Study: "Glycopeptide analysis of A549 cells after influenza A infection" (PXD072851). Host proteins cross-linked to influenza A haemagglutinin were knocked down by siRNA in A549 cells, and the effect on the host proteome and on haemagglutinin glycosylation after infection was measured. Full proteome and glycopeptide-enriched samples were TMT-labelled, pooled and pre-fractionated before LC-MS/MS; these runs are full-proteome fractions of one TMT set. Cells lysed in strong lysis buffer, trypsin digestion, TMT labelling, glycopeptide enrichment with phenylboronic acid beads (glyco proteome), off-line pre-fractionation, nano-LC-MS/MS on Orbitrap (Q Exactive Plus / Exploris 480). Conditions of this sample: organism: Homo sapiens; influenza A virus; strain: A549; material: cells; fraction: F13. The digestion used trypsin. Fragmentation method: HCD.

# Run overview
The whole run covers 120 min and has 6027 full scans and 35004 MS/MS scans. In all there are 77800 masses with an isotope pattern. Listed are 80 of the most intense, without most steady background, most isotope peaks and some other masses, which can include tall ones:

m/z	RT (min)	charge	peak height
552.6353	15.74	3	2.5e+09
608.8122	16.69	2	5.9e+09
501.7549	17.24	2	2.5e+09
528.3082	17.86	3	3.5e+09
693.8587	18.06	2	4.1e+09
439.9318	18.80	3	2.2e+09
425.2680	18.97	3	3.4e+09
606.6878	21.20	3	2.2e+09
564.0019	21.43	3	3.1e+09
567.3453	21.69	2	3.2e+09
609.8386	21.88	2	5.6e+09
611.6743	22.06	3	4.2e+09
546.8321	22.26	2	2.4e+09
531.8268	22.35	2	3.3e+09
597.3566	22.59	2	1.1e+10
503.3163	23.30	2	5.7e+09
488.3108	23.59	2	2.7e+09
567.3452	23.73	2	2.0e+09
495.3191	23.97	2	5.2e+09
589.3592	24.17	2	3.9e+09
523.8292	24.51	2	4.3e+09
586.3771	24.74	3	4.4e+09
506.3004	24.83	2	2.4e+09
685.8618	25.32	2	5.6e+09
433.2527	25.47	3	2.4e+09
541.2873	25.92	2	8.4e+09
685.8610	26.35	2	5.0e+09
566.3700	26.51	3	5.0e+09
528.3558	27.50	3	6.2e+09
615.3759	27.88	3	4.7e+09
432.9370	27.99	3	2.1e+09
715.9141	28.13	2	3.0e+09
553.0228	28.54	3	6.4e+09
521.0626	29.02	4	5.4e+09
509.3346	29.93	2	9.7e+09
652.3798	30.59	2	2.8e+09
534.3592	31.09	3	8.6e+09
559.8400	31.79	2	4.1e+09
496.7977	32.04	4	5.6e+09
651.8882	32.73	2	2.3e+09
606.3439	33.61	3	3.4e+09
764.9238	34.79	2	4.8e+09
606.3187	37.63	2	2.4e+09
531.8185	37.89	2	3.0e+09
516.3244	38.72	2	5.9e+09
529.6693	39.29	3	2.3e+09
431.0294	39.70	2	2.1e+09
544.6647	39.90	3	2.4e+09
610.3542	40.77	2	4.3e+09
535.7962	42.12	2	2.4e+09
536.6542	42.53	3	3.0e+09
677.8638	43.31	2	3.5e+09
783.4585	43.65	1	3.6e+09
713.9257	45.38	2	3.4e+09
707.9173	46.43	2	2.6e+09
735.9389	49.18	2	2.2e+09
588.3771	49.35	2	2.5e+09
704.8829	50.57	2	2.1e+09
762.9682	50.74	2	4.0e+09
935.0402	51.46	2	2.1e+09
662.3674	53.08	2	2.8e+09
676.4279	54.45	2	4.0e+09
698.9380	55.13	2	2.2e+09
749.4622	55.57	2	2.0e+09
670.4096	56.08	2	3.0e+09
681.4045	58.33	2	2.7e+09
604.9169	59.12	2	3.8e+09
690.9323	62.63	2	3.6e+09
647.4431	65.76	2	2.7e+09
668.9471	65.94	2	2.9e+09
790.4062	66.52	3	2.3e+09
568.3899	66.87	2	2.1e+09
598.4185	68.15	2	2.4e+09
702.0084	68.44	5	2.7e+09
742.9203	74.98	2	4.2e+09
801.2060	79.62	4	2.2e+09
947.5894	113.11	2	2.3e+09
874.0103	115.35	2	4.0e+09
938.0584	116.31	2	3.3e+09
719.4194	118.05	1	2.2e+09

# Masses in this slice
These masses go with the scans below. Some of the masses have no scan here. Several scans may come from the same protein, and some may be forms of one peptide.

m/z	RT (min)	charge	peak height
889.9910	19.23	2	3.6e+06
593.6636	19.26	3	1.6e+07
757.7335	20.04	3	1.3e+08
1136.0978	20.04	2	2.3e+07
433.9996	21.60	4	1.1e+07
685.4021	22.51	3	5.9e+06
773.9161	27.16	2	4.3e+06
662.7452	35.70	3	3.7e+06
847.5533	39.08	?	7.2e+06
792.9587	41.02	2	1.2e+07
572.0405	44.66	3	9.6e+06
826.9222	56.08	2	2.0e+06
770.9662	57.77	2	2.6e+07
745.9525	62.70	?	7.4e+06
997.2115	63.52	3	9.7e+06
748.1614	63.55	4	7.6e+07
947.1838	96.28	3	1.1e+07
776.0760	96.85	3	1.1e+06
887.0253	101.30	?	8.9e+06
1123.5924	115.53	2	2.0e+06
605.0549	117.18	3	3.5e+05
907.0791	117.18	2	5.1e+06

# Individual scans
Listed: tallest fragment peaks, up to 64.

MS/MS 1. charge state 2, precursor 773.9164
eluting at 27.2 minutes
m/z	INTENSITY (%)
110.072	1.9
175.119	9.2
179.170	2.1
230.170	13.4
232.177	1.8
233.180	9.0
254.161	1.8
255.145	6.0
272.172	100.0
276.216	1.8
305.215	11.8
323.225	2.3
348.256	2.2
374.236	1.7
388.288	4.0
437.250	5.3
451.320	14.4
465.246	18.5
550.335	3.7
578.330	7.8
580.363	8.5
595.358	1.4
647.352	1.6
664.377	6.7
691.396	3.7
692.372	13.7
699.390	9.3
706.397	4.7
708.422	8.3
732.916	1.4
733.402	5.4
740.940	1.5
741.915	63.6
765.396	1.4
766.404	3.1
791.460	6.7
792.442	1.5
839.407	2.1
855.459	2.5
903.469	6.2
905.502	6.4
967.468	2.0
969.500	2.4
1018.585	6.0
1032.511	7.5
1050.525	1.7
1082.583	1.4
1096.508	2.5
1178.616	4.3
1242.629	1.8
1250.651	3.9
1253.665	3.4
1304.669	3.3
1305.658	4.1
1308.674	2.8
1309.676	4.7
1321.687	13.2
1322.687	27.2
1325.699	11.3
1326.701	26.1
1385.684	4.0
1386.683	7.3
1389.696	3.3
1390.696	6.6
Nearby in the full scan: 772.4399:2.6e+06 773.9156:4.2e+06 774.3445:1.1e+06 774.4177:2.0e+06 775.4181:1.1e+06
Annotation: y(1) +K(tmtpro) 451.320, y(2) +E 580.363, y(3) +Q 708.422, y(4) +M(ox) 855.459, y(5) +N 969.500, y(6) +L 1082.583, b(1) +(tmtpro)-C(cam) 465.246, b(2) +L 578.330, b(3) +N 692.372, b(4) +M(ox) 839.407, b(5) +Q 967.468, b(6) +E 1096.508, y(3)-NH3 691.396, y(4)-CH4SO 791.460, y(5)-CH4SO 905.502, y(6)-CH4SO 1018.585, b(5)-CH4SO 903.469, b(6)-CH4SO 1032.511, a(1) 437.250, a(2) 550.335, a(3) 664.377, precursor-CH4SO^2+ 741.915, precursor-NH3^2+ 765.396, tag ion 305.215
Hits:
1. (tmtpro)-C(cam)LNM(ox)QEK(tmtpro) (confidence 99%)

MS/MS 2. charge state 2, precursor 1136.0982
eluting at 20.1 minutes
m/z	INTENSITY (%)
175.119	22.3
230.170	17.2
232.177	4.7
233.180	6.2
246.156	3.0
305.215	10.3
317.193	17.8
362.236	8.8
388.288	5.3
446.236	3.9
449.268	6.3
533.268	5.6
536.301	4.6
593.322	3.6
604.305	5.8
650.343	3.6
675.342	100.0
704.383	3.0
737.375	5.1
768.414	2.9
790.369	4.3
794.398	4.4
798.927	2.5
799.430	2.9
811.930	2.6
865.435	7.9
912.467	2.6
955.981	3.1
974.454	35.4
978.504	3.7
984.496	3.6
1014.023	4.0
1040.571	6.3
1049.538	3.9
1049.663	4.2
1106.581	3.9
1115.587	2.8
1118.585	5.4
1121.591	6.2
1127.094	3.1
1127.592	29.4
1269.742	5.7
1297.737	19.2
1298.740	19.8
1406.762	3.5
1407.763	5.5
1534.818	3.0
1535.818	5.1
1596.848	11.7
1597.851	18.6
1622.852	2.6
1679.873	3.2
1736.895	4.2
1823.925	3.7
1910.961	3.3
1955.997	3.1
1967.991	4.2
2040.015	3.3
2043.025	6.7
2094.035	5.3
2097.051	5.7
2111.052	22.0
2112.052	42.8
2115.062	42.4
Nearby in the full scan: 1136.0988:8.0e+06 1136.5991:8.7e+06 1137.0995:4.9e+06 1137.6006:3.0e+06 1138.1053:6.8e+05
Annotation: y(1) +R 175.119, y(2) +A 246.156, y(3) +A 317.193, y(4) +E 446.236, y(5) +S 533.268, y(6) +A 604.305, y(7) +A 675.342, y(8) +D 790.369, y(10) +PS 974.454, y(11) +K(tmtpro) 1406.762, y(13) +GA 1534.818, b(1) +(tmtpro)-G 362.236, b(2) +S 449.268, b(3) +S 536.301, b(4) +G 593.322, b(5) +G 650.343, b(6) +S 737.375, b(7) +G 794.398, b(8) +A 865.435, b(9) +K(tmtpro) 1297.737, b(12) +PSD 1596.848, b(12)^2+ 798.927, a(9) 1269.742, precursor-H2O^2+ 1127.094, precursor-NH3^2+ 1127.592, tag ion 305.215, b(12)^2+ M+1 799.430, b(9) M+1 1298.740, y(11) M+1 1407.763, y(13) M+1 1535.818, b(12) M+1 1597.851
Hits:
1. (tmtpro)-GSSGGSGAK(tmtpro)PSDAASEAAR (confidence 99%)

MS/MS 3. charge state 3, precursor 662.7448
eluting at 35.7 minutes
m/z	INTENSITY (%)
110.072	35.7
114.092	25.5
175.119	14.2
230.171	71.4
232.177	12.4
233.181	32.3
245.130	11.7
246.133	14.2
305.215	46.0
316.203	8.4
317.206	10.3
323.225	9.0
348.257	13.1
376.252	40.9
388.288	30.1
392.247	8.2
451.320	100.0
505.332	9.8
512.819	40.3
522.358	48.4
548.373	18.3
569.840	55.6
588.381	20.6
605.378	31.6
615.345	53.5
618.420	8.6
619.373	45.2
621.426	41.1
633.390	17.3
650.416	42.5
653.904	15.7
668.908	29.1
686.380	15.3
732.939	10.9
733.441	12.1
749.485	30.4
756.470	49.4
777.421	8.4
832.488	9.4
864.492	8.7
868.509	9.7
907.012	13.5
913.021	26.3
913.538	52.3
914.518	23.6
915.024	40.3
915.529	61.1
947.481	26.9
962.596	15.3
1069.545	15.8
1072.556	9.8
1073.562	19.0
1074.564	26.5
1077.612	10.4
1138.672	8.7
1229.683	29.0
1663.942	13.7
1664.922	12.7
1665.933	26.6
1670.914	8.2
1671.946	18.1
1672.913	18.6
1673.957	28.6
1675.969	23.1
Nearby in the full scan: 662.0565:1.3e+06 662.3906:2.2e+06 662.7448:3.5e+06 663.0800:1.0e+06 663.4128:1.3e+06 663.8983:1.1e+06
Annotation: y(1) +K(tmtpro) 451.320, y(2) +A 522.358, y(3) +Q 650.416, y(4) +V 749.485, y(6) +NV 962.596, b(1) +(tmtpro)-A 376.252, b(4)^2+ +K(tmtpro)TD 512.819, b(5) +N 1138.672, b(5)^2+ 569.840, b(6)^2+ +V 619.373, b(7)^2+ +V 668.908, b(8)^2+ +Q 732.939, y(2)-NH3 505.332, y(3)-NH3 633.390, a(1) 348.257, tag ion 305.215, b(8)^2+ M+1 733.441
Hits:
1. (tmtpro)-AK(tmtpro)TDNVVQAK(tmtpro) (confidence 99%)

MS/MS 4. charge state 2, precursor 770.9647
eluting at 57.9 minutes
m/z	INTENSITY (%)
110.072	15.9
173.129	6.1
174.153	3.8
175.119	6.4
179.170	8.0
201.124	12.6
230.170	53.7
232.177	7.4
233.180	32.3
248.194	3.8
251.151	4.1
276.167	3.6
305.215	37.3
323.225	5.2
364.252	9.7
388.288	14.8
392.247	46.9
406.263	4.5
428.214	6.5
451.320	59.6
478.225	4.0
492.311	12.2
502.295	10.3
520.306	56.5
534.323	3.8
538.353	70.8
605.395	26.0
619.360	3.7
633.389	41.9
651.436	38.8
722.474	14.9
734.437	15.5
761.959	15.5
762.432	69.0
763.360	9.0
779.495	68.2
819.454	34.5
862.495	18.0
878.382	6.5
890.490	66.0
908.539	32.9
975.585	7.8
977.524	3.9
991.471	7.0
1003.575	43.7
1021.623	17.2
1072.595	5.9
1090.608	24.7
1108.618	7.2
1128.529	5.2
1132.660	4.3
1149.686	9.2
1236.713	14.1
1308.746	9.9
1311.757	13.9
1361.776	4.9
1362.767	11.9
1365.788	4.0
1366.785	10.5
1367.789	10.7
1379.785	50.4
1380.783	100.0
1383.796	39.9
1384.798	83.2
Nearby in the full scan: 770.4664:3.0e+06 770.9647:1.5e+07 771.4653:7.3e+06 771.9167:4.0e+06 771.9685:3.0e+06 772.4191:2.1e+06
Annotation: y(1) +K(tmtpro) 451.320, y(2) +S 538.353, y(3) +L 651.436, y(4) +A 722.474, y(5) +G 779.495, y(6) +E 908.539, y(7) +L 1021.623, y(8) +Q 1149.686, b(1) +(tmtpro)-S 392.247, b(2) +Q 520.306, b(3) +L 633.389, b(4) +E 762.432, b(5) +G 819.454, b(6) +A 890.490, b(7) +L 1003.575, b(8) +S 1090.608, y(8)-NH3 1132.660, b(2)-H2O 502.295, b(8)-H2O 1072.595, a(1) 364.252, a(2) 492.311, a(3) 605.395, a(4) 734.437, a(6) 862.495, a(7) 975.585, precursor-H2O^2+ 761.959, internal LS-CO 173.129, internal LS 201.124, internal QLEG 428.214, tag ion 305.215
Hits:
1. (tmtpro)-SQLEGALSK(tmtpro) (confidence 99%)

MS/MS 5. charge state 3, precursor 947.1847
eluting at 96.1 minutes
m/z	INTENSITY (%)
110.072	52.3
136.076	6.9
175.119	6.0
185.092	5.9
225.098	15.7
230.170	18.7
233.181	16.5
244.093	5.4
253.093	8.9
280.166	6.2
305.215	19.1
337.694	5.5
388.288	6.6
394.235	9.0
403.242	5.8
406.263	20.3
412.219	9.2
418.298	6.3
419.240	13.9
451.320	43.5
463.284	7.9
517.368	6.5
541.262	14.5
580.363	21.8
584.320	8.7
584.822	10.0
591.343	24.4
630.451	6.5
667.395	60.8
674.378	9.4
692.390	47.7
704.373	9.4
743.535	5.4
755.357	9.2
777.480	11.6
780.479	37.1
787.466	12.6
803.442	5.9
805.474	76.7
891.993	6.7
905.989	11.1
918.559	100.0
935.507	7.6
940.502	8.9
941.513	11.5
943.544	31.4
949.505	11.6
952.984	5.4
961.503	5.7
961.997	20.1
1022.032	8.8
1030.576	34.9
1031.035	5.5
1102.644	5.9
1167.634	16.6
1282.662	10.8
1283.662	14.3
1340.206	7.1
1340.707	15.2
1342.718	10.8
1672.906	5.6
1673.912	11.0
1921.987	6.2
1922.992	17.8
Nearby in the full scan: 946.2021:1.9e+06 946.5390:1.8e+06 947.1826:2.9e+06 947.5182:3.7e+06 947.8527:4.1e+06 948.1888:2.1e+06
Annotation: y(1) +K(tmtpro) 451.320, y(2) +E 580.363, y(3) +S 667.395, y(4) +L 780.479, y(5) +Y 943.544, y(6) +S 1030.576, y(7) +H 1167.634, y(7)^2+ 584.320, y(8) +D 1282.662, y(14) 1921.987, y(14)^2+ 961.503, b(1) +(tmtpro)-T 406.263, b(2) +G 463.284, b(3) +Q 591.343, b(4) +T 692.390, b(5) +I 805.474, b(6) +L 918.559, b(8) +PS 1102.644, b(13) 1672.906, y(14)-NH3^2+ 952.984, b(4)-H2O 674.378, b(5)-H2O 787.466, a(5) 777.480, precursor-NH3^3+ 941.513, internal PS 185.092, internal HS 225.098, internal NE 244.093, internal DH 253.093, internal PSLN 412.219, internal PSLNE 541.262, immonium H 110.072, immonium Y 136.076, tag ion 305.215, y(7)^2+ M+1 584.822, y(8) M+1 1283.662, b(13) M+1 1673.912
Hits:
1. (tmtpro)-TGQTILPSLNEVDHSYLSEK(tmtpro) (confidence 99%)

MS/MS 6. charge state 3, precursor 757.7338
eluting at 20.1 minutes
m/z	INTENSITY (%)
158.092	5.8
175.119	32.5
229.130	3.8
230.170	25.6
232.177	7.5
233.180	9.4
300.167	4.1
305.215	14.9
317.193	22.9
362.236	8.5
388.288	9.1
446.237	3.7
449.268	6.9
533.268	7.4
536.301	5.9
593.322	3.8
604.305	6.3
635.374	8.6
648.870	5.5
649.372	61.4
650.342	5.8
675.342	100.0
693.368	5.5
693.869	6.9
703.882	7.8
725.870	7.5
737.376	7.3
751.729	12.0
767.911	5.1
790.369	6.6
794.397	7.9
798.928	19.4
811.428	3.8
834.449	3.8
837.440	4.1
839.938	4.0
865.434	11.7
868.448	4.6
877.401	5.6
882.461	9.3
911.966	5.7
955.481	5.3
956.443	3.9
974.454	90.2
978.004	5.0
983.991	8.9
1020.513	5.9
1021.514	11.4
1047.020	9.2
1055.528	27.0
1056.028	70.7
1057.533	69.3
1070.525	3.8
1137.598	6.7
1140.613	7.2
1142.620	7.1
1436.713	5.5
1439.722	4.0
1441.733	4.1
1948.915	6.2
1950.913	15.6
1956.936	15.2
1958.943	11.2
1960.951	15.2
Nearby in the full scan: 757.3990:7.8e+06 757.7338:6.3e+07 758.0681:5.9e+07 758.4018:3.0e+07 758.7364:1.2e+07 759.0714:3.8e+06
The same neutral mass as scan 2, at another charge and at about the same time. The peaks in common include that scan's y(1), y(3), y(4), y(5), y(6), y(7), y(8) and y(10).
Annotation: y(1) +R 175.119, y(3) +AA 317.193, y(4) +E 446.237, y(5) +S 533.268, y(6) +A 604.305, y(7) +A 675.342, y(8) +D 790.369, y(9) +S 877.401, y(10) +P 974.454, y(11)^2+ +K(tmtpro) 703.882, y(13)^2+ +GA 767.911, y(14)^2+ +S 811.428, y(15)^2+ +G 839.938, y(16)^2+ +G 868.448, y(17)^2+ +S 911.966, y(18)^2+ +S 955.481, b(1) +(tmtpro)-G 362.236, b(2) +S 449.268, b(3) +S 536.301, b(4) +G 593.322, b(5) +G 650.342, b(6) +S 737.376, b(7) +G 794.397, b(8) +A 865.434, b(9)^2+ +K(tmtpro) 649.372, b(12)^2+ +PSD 798.928, b(13)^2+ +A 834.449, b(16)^2+ +ASE 978.004, y(1)-NH3 158.092, y(2)-NH3 229.130, y(3)-NH3 300.167, y(10)-H2O 956.443, a(8) 837.440, precursor-H2O^3+ 751.729, tag ion 305.215
Hits:
1. (tmtpro)-GSSGGSGAK(tmtpro)PSDAASEAAR (confidence 99%)

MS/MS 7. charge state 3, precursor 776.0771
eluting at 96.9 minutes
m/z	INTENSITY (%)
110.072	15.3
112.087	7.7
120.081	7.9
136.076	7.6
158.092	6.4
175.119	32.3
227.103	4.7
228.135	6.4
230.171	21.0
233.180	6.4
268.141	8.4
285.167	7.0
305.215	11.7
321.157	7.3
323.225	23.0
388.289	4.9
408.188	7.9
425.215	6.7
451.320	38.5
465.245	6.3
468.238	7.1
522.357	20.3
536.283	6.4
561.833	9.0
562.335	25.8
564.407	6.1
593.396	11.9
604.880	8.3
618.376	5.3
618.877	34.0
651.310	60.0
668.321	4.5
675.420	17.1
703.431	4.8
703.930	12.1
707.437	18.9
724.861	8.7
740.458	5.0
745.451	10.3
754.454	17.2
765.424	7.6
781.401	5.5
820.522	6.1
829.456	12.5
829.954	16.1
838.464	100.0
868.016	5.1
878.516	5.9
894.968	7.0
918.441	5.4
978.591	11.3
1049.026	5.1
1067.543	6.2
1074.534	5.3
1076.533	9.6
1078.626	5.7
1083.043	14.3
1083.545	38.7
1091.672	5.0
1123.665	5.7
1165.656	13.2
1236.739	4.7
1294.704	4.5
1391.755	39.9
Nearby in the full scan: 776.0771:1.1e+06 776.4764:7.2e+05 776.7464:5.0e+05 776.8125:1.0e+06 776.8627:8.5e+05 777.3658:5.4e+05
Annotation: y(1) +R 175.119, y(3) +SY 425.215, y(6) +NLI 765.424, y(7) +L 878.516, y(9) +SL 1078.626, y(10) +S 1165.656, y(11) +E 1294.704, y(12) +P 1391.755, y(14)^2+ +QR 838.464, b(1) +(tmtpro)-C(cam) 465.245, b(2) +A 536.283, b(3) +D 651.310, b(5)^2+ +QR 468.238, b(9)^2+ 668.321, b(10)^2+ +L 724.861, b(11)^2+ +L 781.401, b(13)^2+ +NL 894.968, y(1)-NH3 158.092, y(2)-NH3 321.157, y(3)-NH3 408.188, y(14)-H2O^2+ 829.456, y(14)-NH3^2+ 829.954, b(5)-NH3 918.441, b(16)-H2O^2+ 1067.543, internal PE 227.103, internal LN 228.135, internal QR 285.167, immonium R-NH3 112.087, immonium Y 136.076, tag ion 305.215
Hits:
1. (tmtpro)-C(cam)ADQRPESSLLNLISYR (confidence 99%)

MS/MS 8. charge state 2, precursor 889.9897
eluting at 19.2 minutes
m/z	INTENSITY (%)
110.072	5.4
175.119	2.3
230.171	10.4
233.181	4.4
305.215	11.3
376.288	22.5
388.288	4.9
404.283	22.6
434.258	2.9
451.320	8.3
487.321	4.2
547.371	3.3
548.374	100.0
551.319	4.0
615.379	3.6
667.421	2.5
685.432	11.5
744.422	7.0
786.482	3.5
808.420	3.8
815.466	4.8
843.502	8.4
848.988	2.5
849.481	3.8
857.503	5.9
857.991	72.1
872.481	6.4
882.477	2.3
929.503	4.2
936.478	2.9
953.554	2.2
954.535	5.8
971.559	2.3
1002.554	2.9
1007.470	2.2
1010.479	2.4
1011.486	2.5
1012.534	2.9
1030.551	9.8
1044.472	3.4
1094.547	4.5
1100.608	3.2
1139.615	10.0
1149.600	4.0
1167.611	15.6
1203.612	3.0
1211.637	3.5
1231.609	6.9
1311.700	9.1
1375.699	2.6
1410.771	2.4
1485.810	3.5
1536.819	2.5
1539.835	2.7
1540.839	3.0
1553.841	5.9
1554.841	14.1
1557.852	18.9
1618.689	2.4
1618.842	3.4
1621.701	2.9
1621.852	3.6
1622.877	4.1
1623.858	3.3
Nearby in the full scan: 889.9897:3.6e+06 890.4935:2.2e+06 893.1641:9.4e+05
Annotation: y(1) +K(tmtpro) 451.320, y(2) +P 548.374, y(3) +H 685.432, y(4) +T 786.482, y(5) +G 843.502, y(6) +Q 971.559, y(7) +E 1100.608, y(9) +M(ox)Q 1375.699, b(1) +(tmtpro)-V 404.283, b(2) +M(ox) 551.319, b(4) +QE 808.420, b(5) +Q 936.478, b(7) +GT 1094.547, b(8) +H 1231.609, y(3)-H2O 667.421, y(6)-H2O 953.554, y(6)-NH3 954.535, y(8)-NH3 1211.637, y(9)-CH4SO 1311.700, b(2)-CH4SO 487.321, b(3)-CH4SO 615.379, b(4)-CH4SO 744.422, b(5)-CH4SO 872.481, b(6)-CH4SO 929.503, b(7)-CH4SO 1030.551, b(8)-CH4SO 1167.611, a(1) 376.288, a(8) 1203.612, precursor-CH4SO^2+ 857.991, immonium H 110.072, tag ion 305.215
Hits:
1. (tmtpro)-VM(ox)QEQGTHPK(tmtpro) (confidence 99%)

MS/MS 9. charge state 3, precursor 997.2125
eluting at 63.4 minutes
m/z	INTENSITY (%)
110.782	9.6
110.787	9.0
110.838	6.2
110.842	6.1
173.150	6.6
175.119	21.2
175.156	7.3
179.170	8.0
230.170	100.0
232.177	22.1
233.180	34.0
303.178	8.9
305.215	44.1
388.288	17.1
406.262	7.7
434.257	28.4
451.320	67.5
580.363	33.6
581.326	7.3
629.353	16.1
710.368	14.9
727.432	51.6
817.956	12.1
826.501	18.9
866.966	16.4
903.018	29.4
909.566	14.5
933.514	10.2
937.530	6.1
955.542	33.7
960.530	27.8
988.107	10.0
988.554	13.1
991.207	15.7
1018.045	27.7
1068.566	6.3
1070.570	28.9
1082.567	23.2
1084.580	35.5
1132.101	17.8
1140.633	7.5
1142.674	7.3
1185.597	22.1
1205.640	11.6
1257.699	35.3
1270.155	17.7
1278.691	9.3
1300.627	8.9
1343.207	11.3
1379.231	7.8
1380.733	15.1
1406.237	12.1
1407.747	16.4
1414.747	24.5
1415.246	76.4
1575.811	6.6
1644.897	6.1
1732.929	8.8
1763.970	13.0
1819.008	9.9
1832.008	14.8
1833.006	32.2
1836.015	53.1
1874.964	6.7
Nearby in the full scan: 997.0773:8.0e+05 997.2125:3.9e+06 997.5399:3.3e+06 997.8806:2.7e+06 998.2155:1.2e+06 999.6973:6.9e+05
Annotation: y(1) +K(tmtpro) 451.320, y(2) +E 580.363, y(3) +F 727.432, y(4) +V 826.501, y(5) +E 955.542, y(6) +D 1070.570, y(7) +D 1185.597, y(8) +D 1300.627, y(9) +K(tmtpro) 1732.929, y(9)^2+ 866.966, y(11)^2+ +K(tmtpro)D 1140.633, y(13)^2+ +FE 1278.691, b(1) +(tmtpro)-E 434.257, b(2) +F 581.326, b(3) +E 710.368, b(4) +K(tmtpro) 1142.674, b(5) +D 1257.699, b(5)^2+ 629.353, b(7)^2+ +K(tmtpro)D 903.018, b(8)^2+ +D 960.530, b(9)^2+ +D 1018.045, b(10)^2+ +E 1082.567, b(11)^2+ +V 1132.101, b(12)^2+ +F 1205.640, b(13)^2+ +E 1270.155, y(5)-H2O 937.530, a(1) 406.262, precursor-H2O^3+ 991.207, tag ion 305.215
Hits:
1. (tmtpro)-EFEK(tmtpro)DK(tmtpro)DDDEVFEK(tmtpro) (confidence 99%)

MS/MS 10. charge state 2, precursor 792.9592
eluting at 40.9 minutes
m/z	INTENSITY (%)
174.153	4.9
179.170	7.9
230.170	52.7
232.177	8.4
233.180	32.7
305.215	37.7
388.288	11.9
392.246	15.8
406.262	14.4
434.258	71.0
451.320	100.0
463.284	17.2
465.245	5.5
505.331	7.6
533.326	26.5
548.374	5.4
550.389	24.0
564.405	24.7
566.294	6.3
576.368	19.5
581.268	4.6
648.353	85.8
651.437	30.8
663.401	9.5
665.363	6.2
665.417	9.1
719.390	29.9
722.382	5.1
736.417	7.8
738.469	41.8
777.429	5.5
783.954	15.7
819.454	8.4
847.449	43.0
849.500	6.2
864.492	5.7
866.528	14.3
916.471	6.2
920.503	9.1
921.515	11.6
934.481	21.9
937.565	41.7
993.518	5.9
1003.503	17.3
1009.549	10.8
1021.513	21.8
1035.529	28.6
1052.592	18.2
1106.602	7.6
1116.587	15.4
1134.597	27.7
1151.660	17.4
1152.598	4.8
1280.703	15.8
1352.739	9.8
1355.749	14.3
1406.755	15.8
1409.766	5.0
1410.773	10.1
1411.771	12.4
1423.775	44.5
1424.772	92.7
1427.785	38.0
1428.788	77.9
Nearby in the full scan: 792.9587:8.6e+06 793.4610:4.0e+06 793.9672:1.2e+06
Annotation: y(1) +K(tmtpro) 451.320, y(2) +L 564.405, y(3) +S 651.437, y(4) +S 738.469, y(5) +Q 866.528, y(6) +A 937.565, y(7) +D 1052.592, y(8) +V 1151.660, b(1) +(tmtpro)-E 434.258, b(2) +V 533.326, b(3) +D 648.353, b(4) +A 719.390, b(5) +Q 847.449, b(6) +S 934.481, b(7) +S 1021.513, b(8) +L 1134.597, y(5)-NH3 849.500, b(6)-H2O 916.471, b(7)-H2O 1003.503, b(8)-H2O 1116.587, a(1) 406.262, a(2) 505.331, a(5) 819.454, a(7) 993.518, a(8) 1106.602, precursor-H2O^2+ 783.954, tag ion 305.215
Hits:
1. (tmtpro)-EVDAQSSLK(tmtpro) (confidence 99%)

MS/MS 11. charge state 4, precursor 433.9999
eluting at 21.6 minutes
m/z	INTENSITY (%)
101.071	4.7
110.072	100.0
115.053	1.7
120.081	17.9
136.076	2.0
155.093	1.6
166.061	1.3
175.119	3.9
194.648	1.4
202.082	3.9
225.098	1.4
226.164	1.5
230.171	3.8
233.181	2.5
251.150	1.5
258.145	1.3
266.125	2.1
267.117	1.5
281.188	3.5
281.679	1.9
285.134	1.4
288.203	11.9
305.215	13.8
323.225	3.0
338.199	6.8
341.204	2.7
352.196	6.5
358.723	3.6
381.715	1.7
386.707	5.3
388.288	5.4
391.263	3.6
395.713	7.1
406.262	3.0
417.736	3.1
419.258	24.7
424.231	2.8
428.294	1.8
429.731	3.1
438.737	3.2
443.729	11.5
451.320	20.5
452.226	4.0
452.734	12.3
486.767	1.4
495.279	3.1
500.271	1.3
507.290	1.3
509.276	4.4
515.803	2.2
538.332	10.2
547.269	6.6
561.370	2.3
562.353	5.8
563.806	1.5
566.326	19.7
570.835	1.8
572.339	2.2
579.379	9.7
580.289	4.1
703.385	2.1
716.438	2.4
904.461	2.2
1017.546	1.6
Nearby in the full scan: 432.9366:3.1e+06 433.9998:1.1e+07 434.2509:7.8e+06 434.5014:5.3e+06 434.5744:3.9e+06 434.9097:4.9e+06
Annotation: y(1) +K(tmtpro) 451.320, y(1)^2+ 226.164, y(2) +Q 579.379, y(3) +H 716.438, y(3)^2+ 358.723, y(6)^2+ +SNL 515.803, b(1) +(tmtpro)-N 419.258, b(2) +F 566.326, b(3) +H 703.385, b(3)^2+ 352.196, b(4)^2+ +S 395.713, b(5) +N 904.461, b(5)^2+ 452.734, b(6) +L 1017.546, b(6)^2+ 509.276, y(2)-H2O 561.370, y(2)-NH3 562.353, y(2)-NH3^2+ 281.679, y(6)-NH3^2+ 507.290, b(4)-H2O^2+ 386.707, b(5)-H2O^2+ 443.729, b(6)-H2O^2+ 500.271, a(1) 391.263, a(2) 538.332, internal SN 202.082, internal HS 225.098, internal LH 251.150, internal HQ 266.125, internal FH 285.134, internal HSNL 452.226, immonium Q 101.071, immonium H 110.072, immonium F 120.081, tag ion 305.215
Hits:
1. (tmtpro)-NFHSNLHQK(tmtpro) (confidence 99%)

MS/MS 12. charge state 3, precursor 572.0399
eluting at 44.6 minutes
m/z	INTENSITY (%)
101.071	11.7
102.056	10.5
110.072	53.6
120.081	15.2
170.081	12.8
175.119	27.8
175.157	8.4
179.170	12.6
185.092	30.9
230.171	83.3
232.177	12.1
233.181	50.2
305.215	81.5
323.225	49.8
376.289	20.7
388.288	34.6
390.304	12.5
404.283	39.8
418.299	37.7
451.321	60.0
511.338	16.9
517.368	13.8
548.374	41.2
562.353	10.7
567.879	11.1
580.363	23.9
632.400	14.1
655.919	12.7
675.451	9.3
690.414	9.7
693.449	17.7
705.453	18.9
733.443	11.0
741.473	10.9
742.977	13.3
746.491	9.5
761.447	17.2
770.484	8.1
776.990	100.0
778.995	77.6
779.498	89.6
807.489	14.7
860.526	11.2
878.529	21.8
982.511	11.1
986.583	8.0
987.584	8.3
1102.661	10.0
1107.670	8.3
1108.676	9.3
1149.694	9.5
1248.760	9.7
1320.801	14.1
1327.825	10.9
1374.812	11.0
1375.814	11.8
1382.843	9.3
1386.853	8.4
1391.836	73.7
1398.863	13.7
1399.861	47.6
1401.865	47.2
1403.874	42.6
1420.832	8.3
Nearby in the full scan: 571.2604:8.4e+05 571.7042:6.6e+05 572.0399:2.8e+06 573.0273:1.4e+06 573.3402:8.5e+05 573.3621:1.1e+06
Annotation: y(1) +K(tmtpro) 451.321, y(2) +E 580.363, y(3) +L 693.449, y(4) +N 807.489, y(5) +A 878.529, y(6)^2+ +K(tmtpro) 655.919, b(1) +(tmtpro)-V 404.283, b(4)^2+ +K(tmtpro)AN 511.338, b(5)^2+ +L 567.879, b(6)^2+ +E 632.400, y(2)-H2O 562.353, a(1) 376.289, immonium E 102.056, tag ion 305.215
Hits:
1. (tmtpro)-VK(tmtpro)ANLEK(tmtpro) (confidence 99%)

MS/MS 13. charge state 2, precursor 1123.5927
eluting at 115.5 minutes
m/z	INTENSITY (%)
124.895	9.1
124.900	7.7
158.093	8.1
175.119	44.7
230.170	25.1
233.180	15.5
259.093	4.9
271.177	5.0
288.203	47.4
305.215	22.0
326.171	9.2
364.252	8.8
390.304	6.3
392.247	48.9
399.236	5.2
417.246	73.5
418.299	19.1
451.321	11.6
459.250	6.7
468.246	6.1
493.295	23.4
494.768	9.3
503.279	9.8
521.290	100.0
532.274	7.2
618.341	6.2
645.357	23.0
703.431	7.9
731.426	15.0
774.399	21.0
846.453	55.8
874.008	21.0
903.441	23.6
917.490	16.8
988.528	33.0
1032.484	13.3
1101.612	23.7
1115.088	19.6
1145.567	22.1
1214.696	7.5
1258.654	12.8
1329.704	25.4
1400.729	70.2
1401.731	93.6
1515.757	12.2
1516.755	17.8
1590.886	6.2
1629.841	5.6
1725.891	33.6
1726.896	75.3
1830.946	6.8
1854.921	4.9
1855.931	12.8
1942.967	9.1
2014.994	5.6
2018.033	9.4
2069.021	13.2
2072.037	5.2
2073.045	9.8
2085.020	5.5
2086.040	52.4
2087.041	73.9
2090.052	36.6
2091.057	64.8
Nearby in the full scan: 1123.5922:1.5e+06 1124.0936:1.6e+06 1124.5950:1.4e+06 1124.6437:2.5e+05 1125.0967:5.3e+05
Annotation: y(1) +R 175.119, y(2) +L 288.203, y(3) +E 417.246, y(4) +D 532.274, y(5) +L 645.357, y(6) +E 774.399, y(7) +E 903.441, y(8) +E 1032.484, y(9) +I 1145.567, y(10) +I 1258.654, y(12) +AA 1400.729, y(13) +D 1515.757, y(15) +PL 1725.891, y(16) +E 1854.921, b(1) +(tmtpro)-S 392.247, b(2) +E 521.290, b(3) +P 618.341, b(4) +L 731.426, b(5) +D 846.453, b(6) +A 917.490, b(7) +A 988.528, b(8) +I 1101.612, b(9) +I 1214.696, y(1)-NH3 158.093, y(2)-NH3 271.177, y(3)-H2O 399.236, b(2)-H2O 503.279, a(1) 364.252, a(2) 493.295, a(4) 703.431, internal EE 259.093, internal PLD 326.171, internal PLDAA 468.246, tag ion 305.215, y(12) M+1 1401.731, y(13) M+1 1516.755
Hits:
1. (tmtpro)-SEPLDAAIIEEELDELR (confidence 99%)

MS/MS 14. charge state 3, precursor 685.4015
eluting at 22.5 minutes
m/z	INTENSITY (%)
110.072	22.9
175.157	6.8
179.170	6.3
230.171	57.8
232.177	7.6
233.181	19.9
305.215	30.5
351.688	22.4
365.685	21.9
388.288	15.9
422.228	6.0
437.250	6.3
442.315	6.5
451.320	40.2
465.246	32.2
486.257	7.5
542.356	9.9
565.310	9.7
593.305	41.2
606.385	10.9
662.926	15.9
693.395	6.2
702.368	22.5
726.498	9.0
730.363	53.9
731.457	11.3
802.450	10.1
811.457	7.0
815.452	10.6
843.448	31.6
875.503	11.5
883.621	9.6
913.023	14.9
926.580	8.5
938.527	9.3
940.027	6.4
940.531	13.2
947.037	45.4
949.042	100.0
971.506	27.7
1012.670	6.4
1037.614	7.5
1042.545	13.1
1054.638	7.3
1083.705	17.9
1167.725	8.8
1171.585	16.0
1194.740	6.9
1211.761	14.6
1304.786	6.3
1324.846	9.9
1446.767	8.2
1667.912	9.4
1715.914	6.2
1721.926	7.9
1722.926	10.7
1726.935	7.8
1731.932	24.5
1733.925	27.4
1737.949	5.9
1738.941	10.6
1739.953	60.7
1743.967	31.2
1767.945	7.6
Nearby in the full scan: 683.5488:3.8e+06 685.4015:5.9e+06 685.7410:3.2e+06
Annotation: y(1) +K(tmtpro) 451.320, y(2) +K(tmtpro) 883.621, y(2)^2+ 442.315, y(3) +E 1012.670, y(4) +A 1083.705, y(4)^2+ 542.356, y(5) +Q 1211.761, y(5)^2+ 606.385, y(6) +L 1324.846, y(6)^2+ 662.926, y(7)^2+ +H 731.457, b(1) +(tmtpro)-C(cam) 465.246, b(2) +Q 593.305, b(3) +H 730.363, b(3)^2+ 365.685, b(4) +L 843.448, b(4)^2+ 422.228, b(5) +Q 971.506, b(5)^2+ 486.257, b(6) +A 1042.545, b(7) +E 1171.585, b(8)^2+ +K(tmtpro) 802.450, y(5)-NH3 1194.740, a(1) 437.250, a(2) 565.310, a(3) 702.368, a(4) 815.452, immonium H 110.072, tag ion 305.215
Hits:
1. (tmtpro)-C(cam)QHLQAEK(tmtpro)K(tmtpro) (confidence 90%)

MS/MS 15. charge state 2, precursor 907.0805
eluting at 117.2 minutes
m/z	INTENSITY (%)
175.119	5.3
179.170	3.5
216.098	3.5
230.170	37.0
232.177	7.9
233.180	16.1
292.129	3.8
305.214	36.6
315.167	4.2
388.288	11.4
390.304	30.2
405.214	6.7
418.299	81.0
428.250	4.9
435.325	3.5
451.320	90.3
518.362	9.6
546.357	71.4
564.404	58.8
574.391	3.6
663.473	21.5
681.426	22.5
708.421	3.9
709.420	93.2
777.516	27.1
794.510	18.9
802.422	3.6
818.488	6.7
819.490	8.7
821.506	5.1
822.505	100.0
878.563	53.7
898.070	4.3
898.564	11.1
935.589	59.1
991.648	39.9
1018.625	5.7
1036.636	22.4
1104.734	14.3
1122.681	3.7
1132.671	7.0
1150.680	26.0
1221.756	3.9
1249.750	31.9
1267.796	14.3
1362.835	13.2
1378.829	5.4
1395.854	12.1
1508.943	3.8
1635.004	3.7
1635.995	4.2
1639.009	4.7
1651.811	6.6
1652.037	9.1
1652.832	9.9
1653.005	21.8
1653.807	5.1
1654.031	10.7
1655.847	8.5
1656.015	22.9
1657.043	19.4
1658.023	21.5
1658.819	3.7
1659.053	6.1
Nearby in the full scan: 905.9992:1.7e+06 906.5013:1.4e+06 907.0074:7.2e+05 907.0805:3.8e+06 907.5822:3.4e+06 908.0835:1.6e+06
Annotation: y(1) +K(tmtpro) 451.320, y(2) +L 564.404, y(3) +V 663.473, y(4) +N 777.516, y(5) +T 878.563, y(6) +I 991.648, y(7) +I 1104.734, y(8) +Y 1267.796, y(9) +Q 1395.854, b(1) +(tmtpro)-L 418.299, b(2) +Q 546.357, b(3) +Y 709.420, b(4) +I 822.505, b(5) +I 935.589, b(6) +T 1036.636, b(7) +N 1150.680, b(8) +V 1249.750, b(9) +L 1362.835, y(9)-NH3 1378.829, b(6)-H2O 1018.625, b(7)-H2O 1132.671, a(1) 390.304, a(2) 518.362, a(3) 681.426, a(4) 794.510, a(7) 1122.681, a(8) 1221.756, precursor-H2O^2+ 898.070, precursor-NH3^2+ 898.564, internal TN 216.098, internal QY 292.129, internal TNV 315.167, internal QYI 405.214, internal ITNV 428.250, tag ion 305.214
Hits:
1. (tmtpro)-LQYIITNVLK(tmtpro) (confidence 99%)

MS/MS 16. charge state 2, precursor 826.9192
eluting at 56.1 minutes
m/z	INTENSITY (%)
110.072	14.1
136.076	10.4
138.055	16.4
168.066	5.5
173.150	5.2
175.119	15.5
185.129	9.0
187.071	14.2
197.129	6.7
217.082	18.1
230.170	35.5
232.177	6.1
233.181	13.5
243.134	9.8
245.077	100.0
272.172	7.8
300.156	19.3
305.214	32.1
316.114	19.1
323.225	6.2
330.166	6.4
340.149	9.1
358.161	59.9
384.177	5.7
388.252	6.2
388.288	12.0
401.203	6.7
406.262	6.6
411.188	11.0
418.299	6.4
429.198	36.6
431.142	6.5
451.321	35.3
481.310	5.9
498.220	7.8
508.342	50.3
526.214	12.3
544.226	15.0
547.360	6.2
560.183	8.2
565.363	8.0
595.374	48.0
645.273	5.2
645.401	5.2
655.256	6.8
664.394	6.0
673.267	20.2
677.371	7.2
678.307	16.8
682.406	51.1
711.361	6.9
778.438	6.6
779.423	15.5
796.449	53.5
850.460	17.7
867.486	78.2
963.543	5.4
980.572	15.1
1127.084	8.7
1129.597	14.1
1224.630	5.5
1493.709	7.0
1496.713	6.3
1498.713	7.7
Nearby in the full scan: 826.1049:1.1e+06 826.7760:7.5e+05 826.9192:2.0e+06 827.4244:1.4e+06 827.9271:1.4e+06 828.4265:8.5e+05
Annotation: y(1) +K(tmtpro) 451.321, y(2) +G 508.342, y(3) +S 595.374, y(4) +S 682.406, y(5) +N 796.449, y(6) +A 867.486, y(7) +I 980.572, y(9) +DE 1224.630, b(2) +DE 245.077, b(3) +L 358.161, b(4) +A 429.198, b(5) +D 544.226, b(6) +E 673.267, y(4)-H2O 664.394, y(5)-H2O 778.438, y(5)-NH3 779.423, y(6)-NH3 850.460, y(7)-NH3 963.543, b(3)-H2O 340.149, b(4)-H2O 411.188, b(5)-H2O 526.214, b(6)-H2O 655.256, a(2) 217.082, a(3) 330.166, a(4) 401.203, a(6) 645.273, internal LA 185.129, internal AD 187.071, internal EL 243.134, internal LAD 300.156, internal ADE 316.114, tag ion 305.214
Hits:
1. DELADEIANSSGK(tmtpro) (confidence 99%)

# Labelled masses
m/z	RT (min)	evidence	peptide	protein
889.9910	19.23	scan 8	(tmtpro)-VM(ox)QEQGTHPK(tmtpro)	MYH9
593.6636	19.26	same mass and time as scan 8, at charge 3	(tmtpro)-VM(ox)QEQGTHPK(tmtpro)	MYH9
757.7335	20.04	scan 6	(tmtpro)-GSSGGSGAK(tmtpro)PSDAASEAAR	EIF4G1
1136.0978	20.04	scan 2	(tmtpro)-GSSGGSGAK(tmtpro)PSDAASEAAR	EIF4G1
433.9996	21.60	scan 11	(tmtpro)-NFHSNLHQK(tmtpro)	SYNE1
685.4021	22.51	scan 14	(tmtpro)-C(cam)QHLQAEK(tmtpro)K(tmtpro)	MYH9
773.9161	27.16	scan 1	(tmtpro)-C(cam)LNM(ox)QEK(tmtpro)	SYNE1
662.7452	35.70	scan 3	(tmtpro)-AK(tmtpro)TDNVVQAK(tmtpro)	SYNE1
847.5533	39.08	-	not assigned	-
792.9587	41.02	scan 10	(tmtpro)-EVDAQSSLK(tmtpro)	SYNE1
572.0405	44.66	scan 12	(tmtpro)-VK(tmtpro)ANLEK(tmtpro)	MYH9
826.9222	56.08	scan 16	DELADEIANSSGK(tmtpro)	MYH9
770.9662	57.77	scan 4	(tmtpro)-SQLEGALSK(tmtpro)	SYNE1
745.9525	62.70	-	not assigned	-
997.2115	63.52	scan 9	(tmtpro)-EFEK(tmtpro)DK(tmtpro)DDDEVFEK(tmtpro)	EIF4G1
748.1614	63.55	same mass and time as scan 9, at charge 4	(tmtpro)-EFEK(tmtpro)DK(tmtpro)DDDEVFEK(tmtpro)	EIF4G1
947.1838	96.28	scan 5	(tmtpro)-TGQTILPSLNEVDHSYLSEK(tmtpro)	SYNE1
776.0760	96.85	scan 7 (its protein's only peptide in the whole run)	(tmtpro)-C(cam)ADQRPESSLLNLISYR	TSC2 (rests on one peptide)
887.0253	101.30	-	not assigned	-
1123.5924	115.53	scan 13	(tmtpro)-SEPLDAAIIEEELDELR	SYNE1
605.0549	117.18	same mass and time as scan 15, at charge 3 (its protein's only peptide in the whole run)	(tmtpro)-LQYIITNVLK(tmtpro)	UEVLD (rests on one peptide)
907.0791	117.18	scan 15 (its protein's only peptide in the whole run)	(tmtpro)-LQYIITNVLK(tmtpro)	UEVLD (rests on one peptide)

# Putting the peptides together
- Scans 1, 3, 4, 5, 10, 11 and 13: 7 peptides of Nesprin-1 (SYNE1, Q8NF91). These scans cover residues 3156-3164, 3382-3390, 4625-4644, 5304-5310, 5450-5459, 6848-6856 and 8177-8193 of its 8797 residues.
- Scans 2, 6 and 9: 2 peptides of Eukaryotic translation initiation factor 4 gamma 1 (EIF4G1, Q04637). These scans cover residues 850-863 and 1096-1114 of its 1599 residues.
- Scans 8, 12, 14 and 16: 4 peptides of Myosin-9 (MYH9, P35579). These scans cover residues 546-555, 931-939, 1211-1217 and 1704-1716 of its 1960 residues.